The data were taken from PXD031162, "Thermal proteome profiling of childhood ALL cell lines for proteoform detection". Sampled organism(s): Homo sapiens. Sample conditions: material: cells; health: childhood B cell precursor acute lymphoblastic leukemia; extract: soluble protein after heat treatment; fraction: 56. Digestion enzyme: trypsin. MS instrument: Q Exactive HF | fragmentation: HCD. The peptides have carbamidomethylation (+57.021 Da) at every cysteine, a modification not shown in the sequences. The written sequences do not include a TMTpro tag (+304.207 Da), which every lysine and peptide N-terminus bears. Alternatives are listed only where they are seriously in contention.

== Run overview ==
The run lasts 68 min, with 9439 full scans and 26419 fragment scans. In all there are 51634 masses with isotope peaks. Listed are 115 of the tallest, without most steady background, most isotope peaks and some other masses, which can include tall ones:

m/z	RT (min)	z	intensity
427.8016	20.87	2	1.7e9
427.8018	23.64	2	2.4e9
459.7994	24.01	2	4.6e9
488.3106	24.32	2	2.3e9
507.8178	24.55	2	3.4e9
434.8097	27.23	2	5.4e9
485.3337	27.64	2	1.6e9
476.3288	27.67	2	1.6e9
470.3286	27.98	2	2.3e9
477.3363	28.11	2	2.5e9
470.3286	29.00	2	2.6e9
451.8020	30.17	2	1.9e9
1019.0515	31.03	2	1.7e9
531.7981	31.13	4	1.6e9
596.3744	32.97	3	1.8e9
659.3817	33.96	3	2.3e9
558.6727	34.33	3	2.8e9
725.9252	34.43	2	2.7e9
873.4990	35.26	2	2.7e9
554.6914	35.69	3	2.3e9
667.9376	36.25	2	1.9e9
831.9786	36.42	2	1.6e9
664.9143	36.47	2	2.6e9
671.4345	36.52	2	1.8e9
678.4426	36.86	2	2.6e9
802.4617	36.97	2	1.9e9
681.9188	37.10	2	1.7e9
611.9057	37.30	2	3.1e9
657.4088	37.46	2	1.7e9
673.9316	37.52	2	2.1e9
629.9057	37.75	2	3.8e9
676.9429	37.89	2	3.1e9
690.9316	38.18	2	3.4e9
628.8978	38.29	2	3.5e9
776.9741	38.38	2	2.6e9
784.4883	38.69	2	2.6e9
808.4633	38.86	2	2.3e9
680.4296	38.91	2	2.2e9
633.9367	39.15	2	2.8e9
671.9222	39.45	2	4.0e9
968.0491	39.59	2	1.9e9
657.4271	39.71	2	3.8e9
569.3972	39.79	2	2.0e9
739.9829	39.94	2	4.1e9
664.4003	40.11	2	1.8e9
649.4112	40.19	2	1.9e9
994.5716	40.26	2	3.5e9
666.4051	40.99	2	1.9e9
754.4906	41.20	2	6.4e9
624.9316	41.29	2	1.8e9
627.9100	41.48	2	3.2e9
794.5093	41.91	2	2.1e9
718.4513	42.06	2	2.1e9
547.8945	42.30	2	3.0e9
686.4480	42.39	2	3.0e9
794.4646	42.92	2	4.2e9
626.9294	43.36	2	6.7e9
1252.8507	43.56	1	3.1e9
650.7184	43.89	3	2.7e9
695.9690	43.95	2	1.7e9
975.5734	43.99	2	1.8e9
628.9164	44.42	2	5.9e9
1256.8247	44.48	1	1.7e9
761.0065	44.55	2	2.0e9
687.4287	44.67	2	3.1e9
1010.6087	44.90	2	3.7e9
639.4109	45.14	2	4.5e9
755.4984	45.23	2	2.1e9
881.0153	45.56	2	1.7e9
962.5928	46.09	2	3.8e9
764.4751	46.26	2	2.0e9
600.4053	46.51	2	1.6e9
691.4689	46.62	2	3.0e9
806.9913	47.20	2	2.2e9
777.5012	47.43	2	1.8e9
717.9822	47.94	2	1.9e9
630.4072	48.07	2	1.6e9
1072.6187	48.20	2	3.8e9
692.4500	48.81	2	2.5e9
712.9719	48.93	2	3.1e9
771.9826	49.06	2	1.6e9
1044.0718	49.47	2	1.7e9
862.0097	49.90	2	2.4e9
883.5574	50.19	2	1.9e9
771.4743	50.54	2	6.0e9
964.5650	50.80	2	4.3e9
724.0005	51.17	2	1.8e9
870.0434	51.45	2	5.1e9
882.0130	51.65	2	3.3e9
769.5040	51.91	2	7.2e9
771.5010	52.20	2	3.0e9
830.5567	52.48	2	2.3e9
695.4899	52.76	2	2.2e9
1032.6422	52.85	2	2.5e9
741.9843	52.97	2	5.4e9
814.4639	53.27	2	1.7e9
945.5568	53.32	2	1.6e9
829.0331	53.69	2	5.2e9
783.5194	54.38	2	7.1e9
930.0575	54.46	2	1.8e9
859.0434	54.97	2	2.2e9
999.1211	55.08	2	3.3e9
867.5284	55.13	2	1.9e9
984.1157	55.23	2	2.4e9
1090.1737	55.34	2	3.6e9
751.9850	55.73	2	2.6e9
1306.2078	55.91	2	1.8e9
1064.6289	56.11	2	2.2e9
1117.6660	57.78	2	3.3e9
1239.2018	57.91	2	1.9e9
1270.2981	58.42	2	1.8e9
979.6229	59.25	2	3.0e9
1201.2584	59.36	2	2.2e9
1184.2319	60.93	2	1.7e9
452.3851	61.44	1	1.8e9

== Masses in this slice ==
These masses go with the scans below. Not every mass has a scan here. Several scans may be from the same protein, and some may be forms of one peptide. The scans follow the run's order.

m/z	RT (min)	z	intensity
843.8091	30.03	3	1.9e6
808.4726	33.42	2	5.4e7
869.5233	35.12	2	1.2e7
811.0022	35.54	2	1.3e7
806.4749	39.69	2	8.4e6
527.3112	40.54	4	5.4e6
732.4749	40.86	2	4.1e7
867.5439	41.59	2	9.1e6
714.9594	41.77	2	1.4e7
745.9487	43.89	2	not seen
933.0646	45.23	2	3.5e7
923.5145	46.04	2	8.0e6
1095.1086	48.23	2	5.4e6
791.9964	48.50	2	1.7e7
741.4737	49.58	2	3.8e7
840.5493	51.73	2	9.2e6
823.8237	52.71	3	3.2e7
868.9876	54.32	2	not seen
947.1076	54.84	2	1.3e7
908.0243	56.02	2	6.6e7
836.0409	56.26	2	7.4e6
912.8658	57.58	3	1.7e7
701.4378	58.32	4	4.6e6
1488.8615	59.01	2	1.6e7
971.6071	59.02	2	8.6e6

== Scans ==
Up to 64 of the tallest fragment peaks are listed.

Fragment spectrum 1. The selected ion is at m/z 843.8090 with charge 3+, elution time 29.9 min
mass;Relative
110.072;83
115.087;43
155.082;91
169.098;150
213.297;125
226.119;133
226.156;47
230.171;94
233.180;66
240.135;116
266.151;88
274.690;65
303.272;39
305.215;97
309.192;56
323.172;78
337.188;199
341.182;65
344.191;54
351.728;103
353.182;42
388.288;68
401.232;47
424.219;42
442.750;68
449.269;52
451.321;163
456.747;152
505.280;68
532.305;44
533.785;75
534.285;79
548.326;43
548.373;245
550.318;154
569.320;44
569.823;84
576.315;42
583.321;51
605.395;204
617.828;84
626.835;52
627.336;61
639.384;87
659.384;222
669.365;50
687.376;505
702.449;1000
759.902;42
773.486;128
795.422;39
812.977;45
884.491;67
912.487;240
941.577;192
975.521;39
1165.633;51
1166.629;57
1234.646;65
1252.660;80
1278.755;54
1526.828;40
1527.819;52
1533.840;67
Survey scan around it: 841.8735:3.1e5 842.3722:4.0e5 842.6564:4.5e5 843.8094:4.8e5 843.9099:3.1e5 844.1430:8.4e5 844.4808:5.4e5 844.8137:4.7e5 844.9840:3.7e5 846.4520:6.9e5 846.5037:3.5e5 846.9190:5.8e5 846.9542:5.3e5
Proposed sequence: GSTHPQPGVSPPAAPAAPGPK
Confidence in the match: almost certain
Source protein: Glutaminase kidney isoform, mitochondrial (GLS, O94925)
Assigned peaks:
- y4, 702.449
- b4, 687.376
- y2, 548.373
- b6, 912.487
- a4, 659.384
- y3, 605.395
- internal PPAA, 337.188
- y7, 941.577
- y1, 451.321
- b3, 550.318
- b6^2, 456.747
- internal PA, 169.098
- internal PQ, 226.119
- y5, 773.486
- internal PAA, 240.135
- y4^2, 351.728
- intact tag, 305.215
- internal PG, 155.082
- internal PPA, 266.151
- y11^2, 639.384
- b10-H2O^2, 617.828
- Imm-H, 110.072
- b10, 1252.660
- b8^2 M+1, 534.285
- internal PQP, 323.172
- b8^2, 533.785
- internal PPAAPA, 505.280
- a6, 884.491
- internal PGVS, 341.182
- y2^2, 274.690
- b10-H2O, 1234.646
- b10^2 M+1, 627.336
- b9 M+1, 1166.629
- b4^2, 344.191
- b2, 449.269
- b10^2, 626.835
- b9^2, 583.321
- b9, 1165.633
- b4-H2O, 669.365
- b3-H2O, 532.305
- internal SPPA, 353.182

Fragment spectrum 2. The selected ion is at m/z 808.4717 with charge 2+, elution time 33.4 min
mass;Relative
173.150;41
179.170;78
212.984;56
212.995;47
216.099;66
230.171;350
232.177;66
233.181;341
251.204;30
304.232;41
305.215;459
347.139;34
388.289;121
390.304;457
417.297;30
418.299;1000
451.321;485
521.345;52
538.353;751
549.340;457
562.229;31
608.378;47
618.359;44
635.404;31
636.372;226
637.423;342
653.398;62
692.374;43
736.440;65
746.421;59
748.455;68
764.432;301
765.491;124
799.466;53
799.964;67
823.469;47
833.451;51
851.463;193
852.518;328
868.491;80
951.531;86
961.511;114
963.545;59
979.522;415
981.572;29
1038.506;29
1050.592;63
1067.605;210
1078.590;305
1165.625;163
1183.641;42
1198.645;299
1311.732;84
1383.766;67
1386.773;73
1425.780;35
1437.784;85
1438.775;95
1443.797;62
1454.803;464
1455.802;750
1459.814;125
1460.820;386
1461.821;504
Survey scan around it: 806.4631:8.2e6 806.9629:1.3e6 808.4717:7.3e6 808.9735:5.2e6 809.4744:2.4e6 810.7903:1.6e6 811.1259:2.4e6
Proposed sequence: IMSQSQVSK
Confidence in the match: almost certain
Source protein: Double-strand break repair protein MRE11 (MRE11, P49959)
Assigned peaks:
- b1, 418.299
- y2, 538.353
- y1, 451.321
- intact tag, 305.215
- b2, 549.340
- a1, 390.304
- b6, 979.522
- y3, 637.423
- y5, 852.518
- b7, 1078.590
- b4, 764.432
- y8, 1198.645
- b3, 636.372
- y7, 1067.605
- b5, 851.463
- b8, 1165.625
- b6-H2O, 961.511
- a6, 951.531
- y4-NH3, 748.455
- prec-NH3^2, 799.964
- internal SQ, 216.099
- a4, 736.440
- a7, 1050.592
- y6-NH3, 963.545
- b4-H2O, 746.421
- prec-H2O^2, 799.466
- a2, 521.345
- b5-H2O, 833.451
- a3, 608.378
- a5, 823.469
- b3-H2O, 618.359
- internal MSQ, 347.139

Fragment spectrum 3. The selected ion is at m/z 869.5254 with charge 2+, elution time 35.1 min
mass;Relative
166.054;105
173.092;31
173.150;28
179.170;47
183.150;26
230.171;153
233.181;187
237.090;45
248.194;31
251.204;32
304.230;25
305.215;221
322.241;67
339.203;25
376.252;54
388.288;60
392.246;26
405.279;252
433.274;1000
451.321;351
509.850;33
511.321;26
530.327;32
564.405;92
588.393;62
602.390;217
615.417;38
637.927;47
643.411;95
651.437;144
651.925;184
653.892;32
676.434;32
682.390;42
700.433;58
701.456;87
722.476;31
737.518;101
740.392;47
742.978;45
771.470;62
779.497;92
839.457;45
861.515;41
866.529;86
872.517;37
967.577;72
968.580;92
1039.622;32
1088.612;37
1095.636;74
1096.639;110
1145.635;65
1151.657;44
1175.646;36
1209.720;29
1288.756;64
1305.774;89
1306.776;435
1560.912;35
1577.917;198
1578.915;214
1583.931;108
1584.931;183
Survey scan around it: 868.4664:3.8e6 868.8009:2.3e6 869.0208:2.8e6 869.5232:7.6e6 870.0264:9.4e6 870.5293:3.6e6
Proposed sequence: QPLGATSGASLK
Confidence in the match: almost certain
Source protein: Nuclear receptor coactivator 5 (NCOA5, Q9HCD5)
Assigned peaks:
- b1, 433.274
- y1, 451.321
- a1, 405.279
- intact tag, 305.215
- y3, 651.437
- b3, 643.411
- y5, 779.497
- y2, 564.405
- y11, 1305.774
- y6, 866.529
- y9, 1095.636
- y7, 967.577
- y11-NH3, 1288.756
- b5, 771.470
- b4, 700.433
- a3, 615.417
- b6, 872.517
- b2, 530.327
- y4, 722.476
- internal AT, 173.092
- internal PLGA, 339.203

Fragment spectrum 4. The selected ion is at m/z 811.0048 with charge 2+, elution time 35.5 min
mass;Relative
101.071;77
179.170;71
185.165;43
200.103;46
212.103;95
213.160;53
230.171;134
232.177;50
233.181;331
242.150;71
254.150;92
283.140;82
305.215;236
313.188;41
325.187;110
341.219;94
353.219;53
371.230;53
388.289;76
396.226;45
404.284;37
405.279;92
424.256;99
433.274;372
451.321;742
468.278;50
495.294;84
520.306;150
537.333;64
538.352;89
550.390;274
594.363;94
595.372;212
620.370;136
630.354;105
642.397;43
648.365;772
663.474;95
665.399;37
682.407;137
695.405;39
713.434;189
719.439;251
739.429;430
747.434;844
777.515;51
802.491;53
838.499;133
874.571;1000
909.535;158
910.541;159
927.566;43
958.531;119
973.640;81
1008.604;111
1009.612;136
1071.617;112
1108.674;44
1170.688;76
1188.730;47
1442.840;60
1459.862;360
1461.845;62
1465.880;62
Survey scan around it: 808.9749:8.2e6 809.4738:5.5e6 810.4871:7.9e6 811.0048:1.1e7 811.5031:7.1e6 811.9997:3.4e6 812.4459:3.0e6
Proposed sequence: QSQVPNIVK
Confidence in the match: almost certain
Source protein: Cullin-associated NEDD8-dissociated protein 1 (CAND1, Q86VP6)
Assigned peaks:
- y5, 874.571
- b4, 747.434
- b3, 648.365
- y1, 451.321
- b1, 433.274
- y2, 550.390
- a4, 719.439
- intact tag, 305.215
- b2, 520.306
- a3, 620.370
- b6, 958.531
- b7, 1071.617
- internal QVP, 325.187
- b3-H2O, 630.354
- internal VPNI, 424.256
- internal PN, 212.103
- y3, 663.474
- a1, 405.279
- y6, 973.640
- Imm-Q, 101.071
- b8, 1170.688
- prec-NH3^2, 802.491
- internal IV, 213.160
- y4, 777.515
- y8, 1188.730
- internal IV-CO, 185.165

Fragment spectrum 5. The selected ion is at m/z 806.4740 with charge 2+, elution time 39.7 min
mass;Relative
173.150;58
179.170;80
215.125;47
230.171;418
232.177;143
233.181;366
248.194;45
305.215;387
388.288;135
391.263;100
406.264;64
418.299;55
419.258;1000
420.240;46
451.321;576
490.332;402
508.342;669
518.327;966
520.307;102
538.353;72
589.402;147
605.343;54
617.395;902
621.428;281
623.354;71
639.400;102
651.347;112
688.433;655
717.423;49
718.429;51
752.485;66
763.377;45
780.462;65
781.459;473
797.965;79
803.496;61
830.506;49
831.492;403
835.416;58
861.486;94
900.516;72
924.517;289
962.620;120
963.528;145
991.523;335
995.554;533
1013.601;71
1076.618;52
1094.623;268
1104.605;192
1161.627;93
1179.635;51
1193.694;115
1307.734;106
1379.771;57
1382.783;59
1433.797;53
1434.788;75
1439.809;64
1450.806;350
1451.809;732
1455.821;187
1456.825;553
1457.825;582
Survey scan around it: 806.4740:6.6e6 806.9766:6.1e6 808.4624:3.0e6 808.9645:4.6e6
Proposed sequence: NVVAE[+14.0157]CLGK
Confidence in the match: highly likely
Source protein: Cullin-associated NEDD8-dissociated protein 1 (CAND1, Q86VP6)
Assigned peaks:
- b1, 419.258
- b2, 518.327
- b3, 617.395
- y2, 508.342
- b4, 688.433
- y1, 451.321
- y6, 995.554
- y4, 781.459
- b5, 831.492
- a2, 490.332
- intact tag, 305.215
- b6, 991.523
- y5, 924.517
- y3, 621.428
- y7, 1094.623
- b7, 1104.605
- a3, 589.402
- a6, 963.528
- y8, 1193.694
- a1, 391.263
- b8, 1161.627
- prec-NH3^2, 797.965
- a5, 803.496
- y7-H2O, 1076.618

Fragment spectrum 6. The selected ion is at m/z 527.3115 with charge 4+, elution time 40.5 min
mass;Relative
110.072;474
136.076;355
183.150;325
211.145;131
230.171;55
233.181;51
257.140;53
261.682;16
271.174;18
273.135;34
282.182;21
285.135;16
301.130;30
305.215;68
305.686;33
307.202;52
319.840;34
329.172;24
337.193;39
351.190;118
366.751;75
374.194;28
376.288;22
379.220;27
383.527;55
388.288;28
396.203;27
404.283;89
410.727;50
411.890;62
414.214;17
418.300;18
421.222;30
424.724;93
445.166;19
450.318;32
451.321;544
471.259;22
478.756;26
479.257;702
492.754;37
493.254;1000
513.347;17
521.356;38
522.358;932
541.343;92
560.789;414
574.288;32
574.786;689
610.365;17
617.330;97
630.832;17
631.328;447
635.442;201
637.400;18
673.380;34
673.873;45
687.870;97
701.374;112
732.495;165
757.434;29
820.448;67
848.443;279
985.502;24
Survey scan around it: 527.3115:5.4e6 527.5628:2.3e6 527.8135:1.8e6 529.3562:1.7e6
Proposed sequence: VHCFHYLIPLAK
Confidence in the match: almost certain
Source protein: Exocyst complex component 4 (EXOC4, Q96A65)
Assigned peaks:
- b5^2, 493.254
- y2, 522.358
- b6^2, 574.786
- y1, 451.321
- Imm-H, 110.072
- b7^2, 631.328
- Imm-Y, 136.076
- internal IP-CO, 183.150
- b4, 848.443
- y3, 635.442
- y4, 732.495
- internal IP, 211.145
- b3^2, 351.190
- b3, 701.374
- b8^2, 687.870
- b4^2, 424.724
- b2, 541.343
- b1, 404.283
- y4^2, 366.751
- intact tag, 305.215
- a4, 820.448
- b6^3, 383.527
- internal FH-CO, 257.140
- a3, 673.380
- internal HY-CO, 273.135
- b7^3, 421.222
- internal HY, 301.130
- b5^3, 329.172
- b5, 985.502
- a1, 376.288
- internal PLA, 282.182
- internal HCF, 445.166
- b2^2, 271.174
- internal HYL, 414.214
- a2, 513.347
- internal FH, 285.135
- y2^2, 261.682

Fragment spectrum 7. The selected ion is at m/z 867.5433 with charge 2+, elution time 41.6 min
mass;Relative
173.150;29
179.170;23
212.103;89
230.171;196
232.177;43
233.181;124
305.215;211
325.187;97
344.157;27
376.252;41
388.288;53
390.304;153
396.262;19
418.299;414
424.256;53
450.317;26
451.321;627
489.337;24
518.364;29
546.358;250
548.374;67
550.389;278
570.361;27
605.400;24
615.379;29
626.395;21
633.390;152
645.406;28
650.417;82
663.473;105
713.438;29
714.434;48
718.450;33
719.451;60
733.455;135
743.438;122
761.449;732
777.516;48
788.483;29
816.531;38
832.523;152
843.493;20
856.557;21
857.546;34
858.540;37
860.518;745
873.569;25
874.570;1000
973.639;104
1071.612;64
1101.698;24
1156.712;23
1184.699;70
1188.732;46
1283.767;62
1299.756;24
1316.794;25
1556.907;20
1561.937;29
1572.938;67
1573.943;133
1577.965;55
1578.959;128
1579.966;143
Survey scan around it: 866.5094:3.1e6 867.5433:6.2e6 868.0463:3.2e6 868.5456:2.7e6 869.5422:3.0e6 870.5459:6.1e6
Compared with scan 4, the neutral mass is about 113.08 Da heavier. Recurring here: scan 4's y1, y2, y3, y4, y5, y6 and y8. Shifted by that mass: that scan's b1 to 546.358 (b2 here), b2 to 633.390 (b3 here), b3 to 761.449 (b4 here), b4 to 860.518 (b5 here), b6 to 1071.612 (b7 here).
Proposed sequence: LQSQVPNIVK
Confidence in the match: almost certain
Source protein: Cullin-associated NEDD8-dissociated protein 1 (CAND1, Q86VP6)
Assigned peaks:
- y5, 874.570
- b5, 860.518
- b4, 761.449
- y1, 451.321
- b1, 418.299
- y2, 550.389
- b2, 546.358
- intact tag, 305.215
- a1, 390.304
- b3, 633.390
- a5, 832.523
- a4, 733.455
- b4-H2O, 743.438
- y3, 663.473
- y6, 973.639
- internal QVP, 325.187
- internal PN, 212.103
- b8, 1184.699
- b7, 1071.612
- b9, 1283.767
- internal VPNI, 424.256
- y4, 777.516
- y8, 1188.732
- prec-H2O^2, 858.540
- y5-NH3, 857.546
- b3-H2O, 615.379
- a2, 518.364
- internal QSQ, 344.157
- y9, 1316.794
- a3, 605.400
- y7, 1101.698
- y9-NH3, 1299.756
- b5-NH3, 843.493

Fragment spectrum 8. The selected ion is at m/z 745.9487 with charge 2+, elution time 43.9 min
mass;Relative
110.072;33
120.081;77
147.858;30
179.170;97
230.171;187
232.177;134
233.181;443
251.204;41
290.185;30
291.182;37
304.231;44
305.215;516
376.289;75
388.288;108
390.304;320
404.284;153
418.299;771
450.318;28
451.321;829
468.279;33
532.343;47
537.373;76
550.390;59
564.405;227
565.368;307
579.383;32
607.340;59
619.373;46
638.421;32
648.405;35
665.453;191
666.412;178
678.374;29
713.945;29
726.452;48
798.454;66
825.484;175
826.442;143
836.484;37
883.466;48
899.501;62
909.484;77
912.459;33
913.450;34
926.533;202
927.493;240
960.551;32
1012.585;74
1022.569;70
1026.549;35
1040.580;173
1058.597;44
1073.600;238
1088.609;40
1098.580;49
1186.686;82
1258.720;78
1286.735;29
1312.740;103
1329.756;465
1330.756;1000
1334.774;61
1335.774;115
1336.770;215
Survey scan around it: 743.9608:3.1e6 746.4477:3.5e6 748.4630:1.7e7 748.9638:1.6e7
Proposed sequence: LFTCTIK
Confidence in the match: almost certain
Source protein: Cullin-associated NEDD8-dissociated protein 1 (CAND1, Q86VP6)
Assigned peaks:
- y1, 451.321
- b1, 418.299
- intact tag, 305.215
- a1, 390.304
- b2, 565.368
- b5, 927.493
- y6, 1073.600
- y2, 564.405
- y5, 926.533
- y3, 665.453
- b3, 666.412
- y4, 825.484
- b6, 1040.580
- b4, 826.442
- b5-H2O, 909.484
- Imm-F, 120.081
- a2, 537.373
- a6, 1012.585
- b6-H2O, 1022.569
- a4, 798.454
- a5, 899.501
- b3-H2O, 648.405
- a3, 638.421

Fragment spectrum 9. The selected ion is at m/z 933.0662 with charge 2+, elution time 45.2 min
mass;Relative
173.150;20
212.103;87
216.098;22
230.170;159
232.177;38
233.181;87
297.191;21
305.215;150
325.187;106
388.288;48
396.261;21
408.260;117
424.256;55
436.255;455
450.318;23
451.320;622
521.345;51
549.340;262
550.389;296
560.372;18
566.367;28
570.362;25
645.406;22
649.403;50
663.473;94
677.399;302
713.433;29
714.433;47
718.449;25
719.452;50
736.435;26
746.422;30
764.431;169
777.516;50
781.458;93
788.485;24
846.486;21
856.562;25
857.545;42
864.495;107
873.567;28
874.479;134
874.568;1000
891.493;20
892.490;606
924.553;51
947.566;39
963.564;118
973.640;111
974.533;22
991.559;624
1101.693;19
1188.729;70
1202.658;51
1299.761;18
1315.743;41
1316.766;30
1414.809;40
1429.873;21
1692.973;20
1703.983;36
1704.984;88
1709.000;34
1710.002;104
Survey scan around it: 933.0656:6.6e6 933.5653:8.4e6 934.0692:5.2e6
Relative to scan 7, this peptide measures about 131.05 Da heavier. Shared peaks include that scan's y1, y2, y3, y4, y5, y6, y7 and y8. Shifted by that mass: scan 7's b1 to 549.340 (b2 here), b2 to 677.399 (b3 here), b3 to 764.431 (b4 here), b4 to 892.490 (b5 here), b5 to 991.559 (b6 here).
Proposed sequence: MLQSQVPNIVK
Confidence in the match: almost certain
Source protein: Cullin-associated NEDD8-dissociated protein 1 (CAND1, Q86VP6)
Assigned peaks:
- y5, 874.568
- b6, 991.559
- y1, 451.320
- b5, 892.490
- b1, 436.255
- b3, 677.399
- y2, 550.389
- b2, 549.340
- b4, 764.431
- intact tag, 305.215
- b5-H2O, 874.479
- a6, 963.564
- a1, 408.260
- y6, 973.640
- a5, 864.495
- internal QVP, 325.187
- y3, 663.473
- internal PN, 212.103
- y8, 1188.729
- internal VPNI, 424.256
- b8, 1202.658
- a2, 521.345
- prec-NH3^2, 924.553
- a3, 649.403
- y4, 777.516
- y5-NH3, 857.545
- b9, 1315.743
- b10, 1414.809
- b4-H2O, 746.422
- a4, 736.435
- b6-NH3, 974.533
- internal QS, 216.098
- y10, 1429.873
- y7, 1101.693
- y9-NH3, 1299.761

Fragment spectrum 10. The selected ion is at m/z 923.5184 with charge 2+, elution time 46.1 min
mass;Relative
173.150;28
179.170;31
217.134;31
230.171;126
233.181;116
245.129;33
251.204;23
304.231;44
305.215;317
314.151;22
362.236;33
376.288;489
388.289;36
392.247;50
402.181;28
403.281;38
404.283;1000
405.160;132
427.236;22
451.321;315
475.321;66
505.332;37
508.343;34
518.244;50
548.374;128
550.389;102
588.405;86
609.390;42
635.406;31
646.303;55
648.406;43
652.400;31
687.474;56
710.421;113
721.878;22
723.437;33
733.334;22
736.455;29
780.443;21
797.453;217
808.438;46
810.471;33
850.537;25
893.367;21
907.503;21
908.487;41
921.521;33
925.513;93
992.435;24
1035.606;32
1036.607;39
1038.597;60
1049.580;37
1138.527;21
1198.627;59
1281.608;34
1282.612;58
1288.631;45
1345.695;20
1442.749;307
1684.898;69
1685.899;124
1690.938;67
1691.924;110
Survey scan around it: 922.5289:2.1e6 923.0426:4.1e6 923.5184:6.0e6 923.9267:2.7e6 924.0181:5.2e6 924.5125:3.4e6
Proposed sequence: VPFCLQSCVK
Confidence in the match: almost certain
Source protein: Glutaminase kidney isoform, mitochondrial (GLS, O94925)
Assigned peaks:
- b1, 404.283
- a1, 376.288
- intact tag, 305.215
- y1, 451.321
- y9, 1442.749
- y4, 797.453
- internal PFC, 405.160
- y3, 710.421
- y2, 550.389
- y5, 925.513
- y6, 1038.597
- y7, 1198.627
- internal PFCLQ, 646.303
- internal PFCL, 518.244
- b4, 808.438
- b3, 648.406
- y5-NH3, 908.487
- b6, 1049.580
- b5, 921.521
- internal PF, 245.129
- internal PF-CO, 217.134
- internal CLQ, 402.181
- y9^2, 721.878
- internal PFCLQS, 733.334
- a4, 780.443
- y5-H2O, 907.503
- y8, 1345.695

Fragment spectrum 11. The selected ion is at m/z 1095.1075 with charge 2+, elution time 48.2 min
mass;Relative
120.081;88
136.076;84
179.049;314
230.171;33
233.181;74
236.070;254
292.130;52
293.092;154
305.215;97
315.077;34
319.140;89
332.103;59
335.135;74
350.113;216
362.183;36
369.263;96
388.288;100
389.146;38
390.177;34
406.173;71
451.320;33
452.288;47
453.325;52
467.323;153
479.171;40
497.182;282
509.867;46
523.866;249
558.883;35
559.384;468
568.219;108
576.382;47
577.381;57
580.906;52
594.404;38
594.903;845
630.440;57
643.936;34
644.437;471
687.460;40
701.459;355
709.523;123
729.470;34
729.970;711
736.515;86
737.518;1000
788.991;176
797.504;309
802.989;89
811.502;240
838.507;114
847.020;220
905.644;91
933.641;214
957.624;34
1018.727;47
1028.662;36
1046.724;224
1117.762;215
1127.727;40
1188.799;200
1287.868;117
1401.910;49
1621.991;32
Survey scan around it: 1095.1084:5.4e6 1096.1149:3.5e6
Proposed sequence: KPVIAAVNGYAFGGGC
Confidence in the match: almost certain
Source protein: Enoyl-CoA hydratase, mitochondrial (ECHS1, P30084)
Assigned peaks:
- b1, 737.518
- b9^2, 729.970
- b8^2, 701.459
- y1, 179.049
- y5, 497.182
- y2, 236.070
- b10^2, 811.502
- b4, 1046.724
- b11^2, 847.020
- y4, 350.113
- b5, 1117.762
- b3, 933.641
- b6, 1188.799
- y3, 293.092
- a1, 709.523
- b7, 1287.868
- b11-NH3^2, 838.507
- y6, 568.219
- intact tag, 305.215
- a3, 905.644
- b10-NH3^2, 802.989
- internal FGGG, 319.140
- Imm-F, 120.081
- Imm-Y, 136.076
- internal NGY, 335.135
- internal NGYA, 406.173
- y4-H2O, 332.103
- internal GYA, 292.130
- b8, 1401.910
- internal PVIAA, 452.288
- a4, 1018.727
- b10, 1621.991

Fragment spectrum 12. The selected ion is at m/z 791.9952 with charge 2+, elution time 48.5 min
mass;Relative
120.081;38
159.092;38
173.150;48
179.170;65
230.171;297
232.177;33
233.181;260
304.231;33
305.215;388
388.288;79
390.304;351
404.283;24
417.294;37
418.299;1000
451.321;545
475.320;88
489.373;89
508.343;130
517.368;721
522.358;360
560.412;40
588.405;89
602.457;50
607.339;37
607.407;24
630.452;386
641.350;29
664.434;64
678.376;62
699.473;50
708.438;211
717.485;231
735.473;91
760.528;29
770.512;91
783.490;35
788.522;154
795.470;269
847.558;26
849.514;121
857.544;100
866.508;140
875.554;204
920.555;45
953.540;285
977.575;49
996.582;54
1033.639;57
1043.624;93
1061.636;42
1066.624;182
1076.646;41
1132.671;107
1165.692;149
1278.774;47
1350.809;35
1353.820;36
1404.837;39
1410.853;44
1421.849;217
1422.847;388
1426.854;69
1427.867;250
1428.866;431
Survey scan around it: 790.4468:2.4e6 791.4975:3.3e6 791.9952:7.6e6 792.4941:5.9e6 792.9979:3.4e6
Proposed sequence: LVISASWAK
Confidence in the match: almost certain
Source protein: Exocyst complex component 4 (EXOC4, Q96A65)
Assigned peaks:
- b1, 418.299
- b2, 517.368
- y1, 451.321
- intact tag, 305.215
- b3, 630.452
- y2, 522.358
- a1, 390.304
- y6, 953.540
- y4, 795.470
- b4, 717.485
- y3, 708.438
- b6, 875.554
- y7, 1066.624
- b5, 788.522
- y8, 1165.692
- y5, 866.508
- b8, 1132.671
- b6-H2O, 857.544
- b7-H2O, 1043.624
- b5-H2O, 770.512
- a2, 489.373
- a7, 1033.639
- b4-H2O, 699.473
- a3, 602.457
- b7, 1061.636
- Imm-W, 159.092
- prec-NH3^2, 783.490
- a5, 760.528
- a6, 847.558

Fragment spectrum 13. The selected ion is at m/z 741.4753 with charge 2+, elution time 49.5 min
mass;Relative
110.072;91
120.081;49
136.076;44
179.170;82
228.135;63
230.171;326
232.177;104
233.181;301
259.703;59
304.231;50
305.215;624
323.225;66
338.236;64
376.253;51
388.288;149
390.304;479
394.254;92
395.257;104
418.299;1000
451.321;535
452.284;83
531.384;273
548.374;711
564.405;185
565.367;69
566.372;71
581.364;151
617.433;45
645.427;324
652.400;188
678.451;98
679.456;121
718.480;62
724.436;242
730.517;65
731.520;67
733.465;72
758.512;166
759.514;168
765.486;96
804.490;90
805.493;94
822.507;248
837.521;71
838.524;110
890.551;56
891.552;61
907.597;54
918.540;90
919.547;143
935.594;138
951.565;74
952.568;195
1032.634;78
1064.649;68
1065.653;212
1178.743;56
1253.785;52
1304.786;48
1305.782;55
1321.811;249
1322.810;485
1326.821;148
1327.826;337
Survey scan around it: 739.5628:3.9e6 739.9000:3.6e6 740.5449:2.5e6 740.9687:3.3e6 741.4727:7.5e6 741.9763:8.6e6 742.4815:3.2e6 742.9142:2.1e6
Proposed sequence: IINICLK
Confidence in the match: almost certain
Source protein: Cullin-associated NEDD8-dissociated protein 1 (CAND1, Q86VP6)
Assigned peaks:
- b1, 418.299
- intact tag, 305.215
- y1, 451.321
- a1, 390.304
- b3, 645.427
- b2, 531.384
- y3, 724.436
- y2, 564.405
- b4, 758.512
- b5, 918.540
- y5, 951.565
- y4, 837.521
- y6, 1064.649
- a4, 730.517
- a5 M+1, 891.552
- a5, 890.551
- a3, 617.433

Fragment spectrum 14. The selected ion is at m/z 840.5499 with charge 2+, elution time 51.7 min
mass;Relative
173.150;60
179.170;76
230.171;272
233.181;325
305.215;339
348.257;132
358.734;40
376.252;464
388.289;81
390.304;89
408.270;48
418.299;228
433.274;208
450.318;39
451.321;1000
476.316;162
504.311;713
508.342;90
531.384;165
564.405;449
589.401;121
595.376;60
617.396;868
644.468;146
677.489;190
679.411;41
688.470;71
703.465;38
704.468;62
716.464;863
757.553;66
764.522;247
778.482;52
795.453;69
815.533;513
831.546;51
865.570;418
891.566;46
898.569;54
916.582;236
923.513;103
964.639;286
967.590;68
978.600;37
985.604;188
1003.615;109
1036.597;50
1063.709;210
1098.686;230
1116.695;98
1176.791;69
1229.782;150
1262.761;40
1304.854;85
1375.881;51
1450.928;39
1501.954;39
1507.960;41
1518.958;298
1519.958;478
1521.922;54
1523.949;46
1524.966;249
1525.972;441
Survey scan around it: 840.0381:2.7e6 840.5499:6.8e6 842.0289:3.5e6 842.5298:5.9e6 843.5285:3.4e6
Proposed sequence: AGAIVVTSLIK
Confidence in the match: almost certain
Source protein: Glutaminase kidney isoform, mitochondrial (GLS, O94925)
Assigned peaks:
- y1, 451.321
- b4, 617.396
- b5, 716.464
- b3, 504.311
- b6, 815.533
- b1, 376.252
- y2, 564.405
- y5, 865.570
- intact tag, 305.215
- y6, 964.639
- y4, 764.522
- b7, 916.582
- b9-H2O, 1098.686
- y7, 1063.709
- b2, 433.274
- y3, 677.489
- b8-H2O, 985.604
- a3, 476.316
- b10, 1229.782
- a1, 348.257
- a4, 589.401
- b8, 1003.615
- b9, 1116.695
- y10, 1304.854
- a5, 688.470
- y8, 1176.791
- b7-H2O, 898.569
- prec-H2O^2, 831.546

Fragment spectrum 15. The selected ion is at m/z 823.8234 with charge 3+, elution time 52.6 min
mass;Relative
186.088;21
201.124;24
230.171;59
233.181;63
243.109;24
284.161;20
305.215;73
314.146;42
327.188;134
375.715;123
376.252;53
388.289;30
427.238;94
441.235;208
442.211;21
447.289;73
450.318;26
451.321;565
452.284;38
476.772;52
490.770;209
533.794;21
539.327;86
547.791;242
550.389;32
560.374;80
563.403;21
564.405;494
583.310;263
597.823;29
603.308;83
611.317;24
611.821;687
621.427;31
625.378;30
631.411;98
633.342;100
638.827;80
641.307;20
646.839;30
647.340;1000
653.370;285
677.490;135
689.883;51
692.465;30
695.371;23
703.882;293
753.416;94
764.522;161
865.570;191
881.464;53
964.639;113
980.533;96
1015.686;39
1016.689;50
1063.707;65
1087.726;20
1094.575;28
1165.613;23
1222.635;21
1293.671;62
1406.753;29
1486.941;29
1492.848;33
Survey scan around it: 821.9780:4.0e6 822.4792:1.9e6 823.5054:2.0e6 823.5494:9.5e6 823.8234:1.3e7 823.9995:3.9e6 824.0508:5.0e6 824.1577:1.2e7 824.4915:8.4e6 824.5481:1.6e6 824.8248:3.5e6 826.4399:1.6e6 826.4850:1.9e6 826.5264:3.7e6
Compared with scan 14, the neutral mass is about 789.36 Da heavier. Shared peaks include that scan's y1, y2, y3, y4, y5, y6 and y7. Shifted by that mass: that scan's b1 to 1165.613 (b8 here), b2 to 1222.635 (b9 here), b3 to 1293.671 (b10 here), b4 to 1406.753 (b11 here).
Proposed sequence: PHNPMVNAGAIVVTSLIK
Confidence in the match: almost certain
Source protein: Glutaminase kidney isoform, mitochondrial (GLS, O94925)
Assigned peaks:
- b10^2, 647.340
- b9^2, 611.821
- y1, 451.321
- y2, 564.405
- b11^2, 703.882
- b3, 653.370
- b8^2, 583.310
- b7^2, 547.791
- b6^2, 490.770
- b5^2, 441.235
- y5, 865.570
- y4, 764.522
- y3, 677.490
- b3^2, 327.188
- b4^2, 375.715
- y6, 964.639
- b6, 980.533
- b12^2, 753.416
- b2, 539.327
- b9-NH3^2, 603.308
- b10-NH3^2, 638.827
- intact tag, 305.215
- y7, 1063.707
- b10, 1293.671
- b5, 881.464
- internal NAGA, 314.146
- a3, 625.378
- b11, 1406.753
- b7, 1094.575
- internal NAG, 243.109
- internal VT, 201.124
- b11-NH3^2, 695.371
- b8, 1165.613
- internal NPMV, 442.211
- internal NA, 186.088
- b9, 1222.635

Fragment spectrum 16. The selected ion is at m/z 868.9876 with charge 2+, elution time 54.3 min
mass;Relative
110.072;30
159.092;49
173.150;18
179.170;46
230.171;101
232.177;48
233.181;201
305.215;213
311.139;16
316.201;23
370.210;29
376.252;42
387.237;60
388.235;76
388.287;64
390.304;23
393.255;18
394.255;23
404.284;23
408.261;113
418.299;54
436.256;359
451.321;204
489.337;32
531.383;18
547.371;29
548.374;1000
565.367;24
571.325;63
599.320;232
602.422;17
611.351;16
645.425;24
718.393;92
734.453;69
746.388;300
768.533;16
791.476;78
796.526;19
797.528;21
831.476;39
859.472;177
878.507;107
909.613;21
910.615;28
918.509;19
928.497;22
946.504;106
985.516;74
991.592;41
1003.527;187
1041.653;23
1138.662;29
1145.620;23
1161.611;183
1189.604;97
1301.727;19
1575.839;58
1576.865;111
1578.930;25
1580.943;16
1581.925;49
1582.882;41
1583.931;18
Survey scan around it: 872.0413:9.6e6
Proposed sequence: MYFLSGWPK
Confidence in the match: almost certain
Source protein: Guanine nucleotide exchange factor subunit RIC1 (RIC1, Q4ADV7)
Assigned peaks:
- y2, 548.374
- b1, 436.256
- b3, 746.388
- b2, 599.320
- intact tag, 305.215
- y1, 451.321
- b6, 1003.527
- a7, 1161.611
- b4, 859.472
- a1, 408.261
- y5, 878.507
- b5, 946.504
- b7, 1189.604
- a3, 718.393
- y4, 791.476
- b6-H2O, 985.516
- y3, 734.453
- a2, 571.325
- Imm-W, 159.092
- y6, 991.592
- a4, 831.476
- y7, 1138.662
- b5-H2O, 928.497
- y8, 1301.727
- a5, 918.509
- internal YF, 311.139

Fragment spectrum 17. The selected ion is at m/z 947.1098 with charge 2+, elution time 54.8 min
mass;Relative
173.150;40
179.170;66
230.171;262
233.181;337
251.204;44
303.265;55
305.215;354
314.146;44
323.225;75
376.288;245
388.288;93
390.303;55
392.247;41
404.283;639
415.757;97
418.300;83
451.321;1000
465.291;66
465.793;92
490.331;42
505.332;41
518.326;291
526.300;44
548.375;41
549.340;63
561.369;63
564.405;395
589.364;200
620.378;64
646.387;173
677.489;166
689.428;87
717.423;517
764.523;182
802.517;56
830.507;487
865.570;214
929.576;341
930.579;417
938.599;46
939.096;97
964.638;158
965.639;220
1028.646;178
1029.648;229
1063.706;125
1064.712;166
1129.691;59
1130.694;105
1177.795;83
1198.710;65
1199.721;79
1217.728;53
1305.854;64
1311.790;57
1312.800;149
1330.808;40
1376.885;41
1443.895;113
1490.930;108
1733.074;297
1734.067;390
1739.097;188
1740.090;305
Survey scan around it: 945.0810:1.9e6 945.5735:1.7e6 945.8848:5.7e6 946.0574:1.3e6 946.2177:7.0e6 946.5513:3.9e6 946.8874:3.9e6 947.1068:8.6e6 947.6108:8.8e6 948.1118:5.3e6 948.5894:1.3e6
Relative to scan 14, the neutral mass is about 213.12 Da heavier. The peaks in common include scan 14's y1, y2, y3, y4, y5, y6 and y7. Shifted by that mass: scan 14's b1 to 589.364 (b3 here), b2 to 646.387 (b4 here), b3 to 717.423 (b5 here), b4 to 830.507 (b6 here), b5 to 929.576 (b7 here).
Proposed sequence: VNAGAIVVTSLIK
Confidence in the match: almost certain
Source protein: Glutaminase kidney isoform, mitochondrial (GLS, O94925)
Assigned peaks:
- y1, 451.321
- b1, 404.283
- b5, 717.423
- b6, 830.507
- y2, 564.405
- intact tag, 305.215
- b7, 929.576
- b2, 518.326
- a1, 376.288
- b8 M+1, 1029.648
- y5, 865.570
- b3, 589.364
- y4, 764.523
- b8, 1028.646
- b4, 646.387
- y7 M+1, 1064.712
- y3, 677.489
- y6, 964.638
- y7, 1063.706
- prec-NH3^2 M+1, 939.096
- a5, 689.428
- b10-H2O M+1, 1199.721
- b10-H2O, 1198.710
- a3, 561.369
- b9, 1129.691
- b11-H2O, 1311.790
- a6, 802.517
- prec-NH3^2, 938.599
- internal NAGA, 314.146
- a2, 490.331

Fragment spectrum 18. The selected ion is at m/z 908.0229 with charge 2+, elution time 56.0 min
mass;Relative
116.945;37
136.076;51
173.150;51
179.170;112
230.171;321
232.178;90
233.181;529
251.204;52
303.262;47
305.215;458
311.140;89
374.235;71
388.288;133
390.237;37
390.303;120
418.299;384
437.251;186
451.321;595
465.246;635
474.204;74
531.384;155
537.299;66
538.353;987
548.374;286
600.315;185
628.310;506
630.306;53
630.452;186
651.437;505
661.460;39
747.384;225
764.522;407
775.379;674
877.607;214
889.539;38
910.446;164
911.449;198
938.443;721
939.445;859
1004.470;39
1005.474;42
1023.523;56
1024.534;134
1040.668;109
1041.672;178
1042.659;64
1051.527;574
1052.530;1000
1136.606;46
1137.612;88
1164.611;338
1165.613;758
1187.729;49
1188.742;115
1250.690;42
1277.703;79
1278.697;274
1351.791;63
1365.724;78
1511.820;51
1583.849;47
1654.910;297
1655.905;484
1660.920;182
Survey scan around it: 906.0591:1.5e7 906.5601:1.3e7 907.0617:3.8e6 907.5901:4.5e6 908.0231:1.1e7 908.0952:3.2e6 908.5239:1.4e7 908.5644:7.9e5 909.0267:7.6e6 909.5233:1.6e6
Proposed sequence: CYFYLLISK
Confidence in the match: almost certain
Source protein: BRCA2 and CDKN1A-interacting protein (BCCIP, Q9P287)
Assigned peaks:
- y2, 538.353
- b4 M+1, 939.445
- b4, 938.443
- b3, 775.379
- b1, 465.246
- y1, 451.321
- b5, 1051.527
- b2, 628.310
- y3, 651.437
- intact tag, 305.215
- y4, 764.522
- b6, 1164.611
- a3, 747.384
- y5, 877.607
- a1, 437.251
- a2, 600.315
- a4, 910.446
- y6, 1040.668
- internal YF, 311.140
- b7, 1277.703
- internal YFY, 474.204
- Imm-Y, 136.076
- y7, 1187.729
- internal YLL, 390.237

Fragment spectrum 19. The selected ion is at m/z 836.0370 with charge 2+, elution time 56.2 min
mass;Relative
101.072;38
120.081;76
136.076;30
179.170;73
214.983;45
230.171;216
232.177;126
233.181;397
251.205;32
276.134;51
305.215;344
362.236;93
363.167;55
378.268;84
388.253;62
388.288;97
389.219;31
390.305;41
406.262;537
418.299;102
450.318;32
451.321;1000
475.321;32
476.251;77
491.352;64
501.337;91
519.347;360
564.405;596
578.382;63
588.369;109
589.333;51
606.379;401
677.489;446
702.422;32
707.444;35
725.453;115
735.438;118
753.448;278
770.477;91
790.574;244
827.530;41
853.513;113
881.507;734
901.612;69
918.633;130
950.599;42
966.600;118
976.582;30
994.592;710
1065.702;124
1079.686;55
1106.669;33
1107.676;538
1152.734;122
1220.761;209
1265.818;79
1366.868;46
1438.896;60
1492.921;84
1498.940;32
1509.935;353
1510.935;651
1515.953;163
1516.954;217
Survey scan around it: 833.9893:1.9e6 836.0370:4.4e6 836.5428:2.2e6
Proposed sequence: TLSFQLLLK
Confidence in the match: almost certain
Source protein: Zinc finger TRAF-type-containing protein 1 (ZFTRAF1, P0DTL6)
Assigned peaks:
- y1, 451.321
- b5, 881.507
- b6, 994.592
- y2, 564.405
- b7, 1107.676
- b1, 406.262
- y3, 677.489
- b3, 606.379
- b2, 519.347
- intact tag, 305.215
- b4, 753.448
- y4, 790.574
- b8, 1220.761
- y5, 918.633
- y6, 1065.702
- y7, 1152.734
- b4-H2O, 735.438
- a6, 966.600
- a4, 725.453
- a5, 853.513
- b3-H2O, 588.369
- b2-H2O, 501.337
- a1, 378.268
- y8, 1265.818
- internal LSFQ, 476.251
- Imm-F, 120.081
- y5-NH3, 901.612
- a2, 491.352
- a3, 578.382
- internal SFQ, 363.167
- a7, 1079.686
- internal FQ, 276.134
- prec-NH3^2, 827.530
- Imm-Q, 101.072
- internal FQL, 389.219
- b6-H2O, 976.582

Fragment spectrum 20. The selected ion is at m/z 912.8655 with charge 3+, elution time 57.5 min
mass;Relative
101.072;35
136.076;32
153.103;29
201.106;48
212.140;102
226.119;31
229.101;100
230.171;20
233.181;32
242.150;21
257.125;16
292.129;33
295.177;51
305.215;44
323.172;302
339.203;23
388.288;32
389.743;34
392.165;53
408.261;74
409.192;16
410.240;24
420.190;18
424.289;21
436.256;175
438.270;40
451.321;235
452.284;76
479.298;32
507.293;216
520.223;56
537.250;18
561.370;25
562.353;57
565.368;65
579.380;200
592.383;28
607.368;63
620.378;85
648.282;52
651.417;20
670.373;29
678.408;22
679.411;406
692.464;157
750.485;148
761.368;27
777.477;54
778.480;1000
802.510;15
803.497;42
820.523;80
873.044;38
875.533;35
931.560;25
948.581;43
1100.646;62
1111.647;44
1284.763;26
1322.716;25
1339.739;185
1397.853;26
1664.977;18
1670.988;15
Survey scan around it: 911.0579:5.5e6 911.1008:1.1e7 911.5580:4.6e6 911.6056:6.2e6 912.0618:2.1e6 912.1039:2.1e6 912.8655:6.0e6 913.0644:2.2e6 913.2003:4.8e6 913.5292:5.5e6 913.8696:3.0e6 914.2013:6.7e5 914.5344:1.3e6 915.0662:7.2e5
Proposed sequence: FINVPPQIALPMYQQLQK
Confidence in the match: almost certain
Source protein: BRCA2 and CDKN1A-interacting protein (BCCIP, Q9P287)
Assigned peaks:
- b4, 778.480
- b3, 679.411
- internal PPQ, 323.172
- y1, 451.321
- internal PPQIA, 507.293
- y2, 579.380
- y8, 1339.739
- internal PPQI, 436.256
- y3, 692.464
- a4, 750.485
- internal PM, 229.101
- internal PPQIAL, 620.378
- y4, 820.523
- b1, 452.284
- b2, 565.368
- b7, 1100.646
- y2-NH3, 562.353
- internal PMYQ, 520.223
- internal PMY, 392.165
- internal PMYQQ, 648.282
- internal PM-CO, 201.106
- intact tag, 305.215
- y6, 1111.647
- y5, 948.581
- y4-NH3, 803.497
- b5, 875.533
- Imm-Q, 101.072
- internal YQ, 292.129
- Imm-Y, 136.076
- internal PQ, 226.119
- y8^2, 670.373
- internal PMYQQL, 761.368
- b10, 1397.853
- b9, 1284.763
- y5-NH3, 931.560
- y8-NH3, 1322.716
- y2-H2O, 561.370
- internal PQIA, 410.240
- internal PQI, 339.203
- a1, 424.289
- internal QI, 242.150
- a3, 651.417
- internal YQQ, 420.190
- internal QQ, 257.125
- y4-H2O, 802.510

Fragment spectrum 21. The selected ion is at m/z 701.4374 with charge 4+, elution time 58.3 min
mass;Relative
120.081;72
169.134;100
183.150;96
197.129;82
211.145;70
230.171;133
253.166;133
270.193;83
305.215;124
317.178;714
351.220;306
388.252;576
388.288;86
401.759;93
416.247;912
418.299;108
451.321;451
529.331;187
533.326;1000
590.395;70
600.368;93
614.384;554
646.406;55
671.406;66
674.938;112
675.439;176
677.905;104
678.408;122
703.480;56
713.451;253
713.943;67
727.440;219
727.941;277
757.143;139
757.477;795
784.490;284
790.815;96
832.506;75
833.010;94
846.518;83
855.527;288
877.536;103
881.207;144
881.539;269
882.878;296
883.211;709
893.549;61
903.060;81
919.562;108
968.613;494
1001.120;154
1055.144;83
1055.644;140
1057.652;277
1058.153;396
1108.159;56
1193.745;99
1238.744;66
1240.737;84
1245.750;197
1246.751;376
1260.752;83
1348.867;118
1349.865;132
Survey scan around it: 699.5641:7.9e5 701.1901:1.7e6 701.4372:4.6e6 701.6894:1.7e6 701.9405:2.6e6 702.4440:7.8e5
Proposed sequence: IDLRPVLGEGVPILASFLRK selected as M+1
Confidence in the match: highly likely
Source protein: Cullin-associated NEDD8-dissociated protein 1 (CAND1, Q86VP6)
Assigned peaks:
- b2, 533.326
- y18^3 M+1, 757.477
- y1, 451.321
- b11^2 M+1, 727.941
- b11^2, 727.440
- y9^2 M+1, 675.439
- y18^3, 757.143
- y9 M+1, 1349.865
- intact tag, 305.215
- b10^2 M+1, 678.408
- y9, 1348.867
- y9^2, 674.938
- b1, 418.299
- b10^2, 677.905
- b13^2 M+1, 833.010
- b4^2, 401.759
- b13^2, 832.506
- Imm-F, 120.081
- y2-NH3, 590.395
- y14-H2O^2, 893.549
- y3-NH3, 703.480
- b3, 646.406

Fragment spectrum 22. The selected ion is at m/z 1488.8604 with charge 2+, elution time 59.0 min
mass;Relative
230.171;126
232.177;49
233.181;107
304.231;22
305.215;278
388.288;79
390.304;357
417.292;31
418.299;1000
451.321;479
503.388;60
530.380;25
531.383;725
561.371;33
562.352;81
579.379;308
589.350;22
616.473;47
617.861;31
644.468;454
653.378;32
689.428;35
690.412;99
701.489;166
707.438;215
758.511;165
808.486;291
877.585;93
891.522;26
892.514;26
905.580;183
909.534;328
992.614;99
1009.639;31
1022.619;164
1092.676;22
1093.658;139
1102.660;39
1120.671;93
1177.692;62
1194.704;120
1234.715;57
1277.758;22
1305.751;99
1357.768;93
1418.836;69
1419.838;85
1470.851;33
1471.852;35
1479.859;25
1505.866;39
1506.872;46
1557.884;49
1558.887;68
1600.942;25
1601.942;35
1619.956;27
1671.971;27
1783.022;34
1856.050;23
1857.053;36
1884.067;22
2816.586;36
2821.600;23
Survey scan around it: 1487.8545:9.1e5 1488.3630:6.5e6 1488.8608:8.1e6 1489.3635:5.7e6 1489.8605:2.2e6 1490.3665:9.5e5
Proposed sequence: IILGGFSQGGALSLYTALTTQQK selected as M+1
Confidence in the match: highly likely
Source protein: Acyl-protein thioesterase 1 (LYPLA1, O75608)
Assigned peaks:
- b1, 418.299
- b2, 531.383
- y1, 451.321
- b3, 644.468
- a1, 390.304
- y5, 909.534
- y2, 579.379
- y4, 808.486
- intact tag, 305.215
- y3, 707.438
- b6, 905.580
- b4, 701.489
- b5, 758.511
- y6, 1022.619
- y7, 1093.658
- y8, 1194.704
- y3-NH3, 690.412
- b11, 1305.751
- b7, 992.614
- y9, 1357.768
- a6, 877.585
- b8, 1120.671
- b12 M+1, 1419.838
- y2-NH3, 562.352
- b12, 1418.836
- y11 M+1, 1558.887
- b9, 1177.692
- a2, 503.388
- b10, 1234.715
- y11, 1557.884
- a3, 616.473
- b13 M+1, 1506.872
- b13, 1505.866
- b8-H2O, 1102.660
- y15 M+1, 1857.053
- b14-H2O M+1, 1601.942
- y10 M+1, 1471.852
- y3-H2O, 689.428
- y2-H2O, 561.371
- y10, 1470.851
- y5-NH3, 892.514
- y5-H2O, 891.522
- prec-NH3^2, 1479.859
- b14-H2O, 1600.942
- y15, 1856.050
- a8, 1092.676
- a11, 1277.758

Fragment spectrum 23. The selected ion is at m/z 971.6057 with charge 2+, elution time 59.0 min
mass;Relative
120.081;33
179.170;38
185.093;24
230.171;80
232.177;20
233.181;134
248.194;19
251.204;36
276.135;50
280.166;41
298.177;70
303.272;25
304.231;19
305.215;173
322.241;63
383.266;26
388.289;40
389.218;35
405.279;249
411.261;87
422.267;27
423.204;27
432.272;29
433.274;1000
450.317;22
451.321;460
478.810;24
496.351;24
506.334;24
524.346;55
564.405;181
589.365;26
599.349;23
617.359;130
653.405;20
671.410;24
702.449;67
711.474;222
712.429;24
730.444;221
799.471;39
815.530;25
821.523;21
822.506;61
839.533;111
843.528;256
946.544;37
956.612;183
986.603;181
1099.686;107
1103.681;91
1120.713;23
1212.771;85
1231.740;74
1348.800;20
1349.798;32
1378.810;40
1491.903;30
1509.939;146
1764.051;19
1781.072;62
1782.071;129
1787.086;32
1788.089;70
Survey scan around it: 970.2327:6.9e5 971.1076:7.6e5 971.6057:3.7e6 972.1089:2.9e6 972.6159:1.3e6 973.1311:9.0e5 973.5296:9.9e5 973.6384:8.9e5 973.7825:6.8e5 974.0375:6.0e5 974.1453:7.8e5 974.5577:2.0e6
Proposed sequence: QPSILLFQFIK
Confidence in the match: almost certain
Source protein: Guanine nucleotide exchange factor subunit RIC1 (RIC1, Q4ADV7)
Assigned peaks:
- b1, 433.274
- y1, 451.321
- b5, 843.528
- a1, 405.279
- y3, 711.474
- b4, 730.444
- b6, 956.612
- y2, 564.405
- y5, 986.603
- intact tag, 305.215
- y10, 1509.939
- b3, 617.359
- y4, 839.533
- y6, 1099.686
- b7, 1103.681
- internal PSIL, 411.261
- y7, 1212.771
- b8, 1231.740
- internal PSI, 298.177
- a4, 702.449
- y4-NH3, 822.506
- internal PSILL, 524.346
- internal FQ, 276.135
- internal PSI-H2O, 280.166
- b9, 1378.810
- internal LFQ, 389.218
- Imm-F, 120.081
- b10, 1491.903
- internal FQF, 423.204
- a3, 589.365
- a5, 815.530
- internal PSILLF, 671.410
- internal PS, 185.093
- b4-H2O, 712.429
- b3-H2O, 599.349
- y4-H2O, 821.523

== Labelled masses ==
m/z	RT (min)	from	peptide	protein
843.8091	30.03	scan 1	GSTHPQPGVSPPAAPAAPGPK	GLS
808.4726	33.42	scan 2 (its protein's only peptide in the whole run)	IMSQSQVSK	MRE11 (rests on one peptide)
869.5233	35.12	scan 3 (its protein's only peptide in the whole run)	QPLGATSGASLK	NCOA5 (rests on one peptide)
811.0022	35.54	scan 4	QSQVPNIVK	CAND1
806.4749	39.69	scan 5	NVVAE[+14.0157]CLGK	CAND1
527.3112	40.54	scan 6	VHCFHYLIPLAK	EXOC4
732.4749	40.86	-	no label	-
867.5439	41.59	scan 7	LQSQVPNIVK	CAND1
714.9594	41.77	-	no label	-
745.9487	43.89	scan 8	LFTCTIK	CAND1
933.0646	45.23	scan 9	MLQSQVPNIVK	CAND1
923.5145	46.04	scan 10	VPFCLQSCVK	GLS
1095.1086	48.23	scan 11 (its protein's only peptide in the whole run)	KPVIAAVNGYAFGGGC	ECHS1 (rests on one peptide)
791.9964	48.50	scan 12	LVISASWAK	EXOC4
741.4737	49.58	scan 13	IINICLK	CAND1
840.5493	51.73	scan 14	AGAIVVTSLIK	GLS
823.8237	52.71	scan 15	PHNPMVNAGAIVVTSLIK	GLS
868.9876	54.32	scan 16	MYFLSGWPK	RIC1
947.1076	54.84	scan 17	VNAGAIVVTSLIK	GLS
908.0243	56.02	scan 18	CYFYLLISK	BCCIP
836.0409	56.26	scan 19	TLSFQLLLK	ZFTRAF1
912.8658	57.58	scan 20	FINVPPQIALPMYQQLQK	BCCIP
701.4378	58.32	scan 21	IDLRPVLGEGVPILASFLRK selected as M+1	CAND1
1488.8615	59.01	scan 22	IILGGFSQGGALSLYTALTTQQK selected as M+1	LYPLA1
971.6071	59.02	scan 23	QPSILLFQFIK	RIC1

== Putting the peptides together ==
- Scans 1, 10, 14, 15 and 17: 5 peptides of Glutaminase kidney isoform, mitochondrial (GLS, O94925). These scans cover residues 86-106, 280-289 and 329-346 of its 669 residues.
- Scans 4, 5, 7, 8, 9, 13 and 21: 7 peptides of Cullin-associated NEDD8-dissociated protein 1 (CAND1, Q86VP6). These scans cover residues 297-303, 427-437, 568-574, 642-661 and 949-957 of its 1230 residues.
- Scans 6 and 12: 2 peptides of Exocyst complex component 4 (EXOC4, Q96A65). These scans cover residues 633-641 and 784-795 of its 974 residues.
- Scans 16 and 23: 2 peptides of Guanine nucleotide exchange factor subunit RIC1 (RIC1, Q4ADV7). These scans cover residues 1-9 and 397-407 of its 1423 residues.
- Scans 18 and 20: 2 peptides of BRCA2 and CDKN1A-interacting protein (BCCIP, Q9P287). These scans cover residues 184-201 and 216-224 of its 314 residues.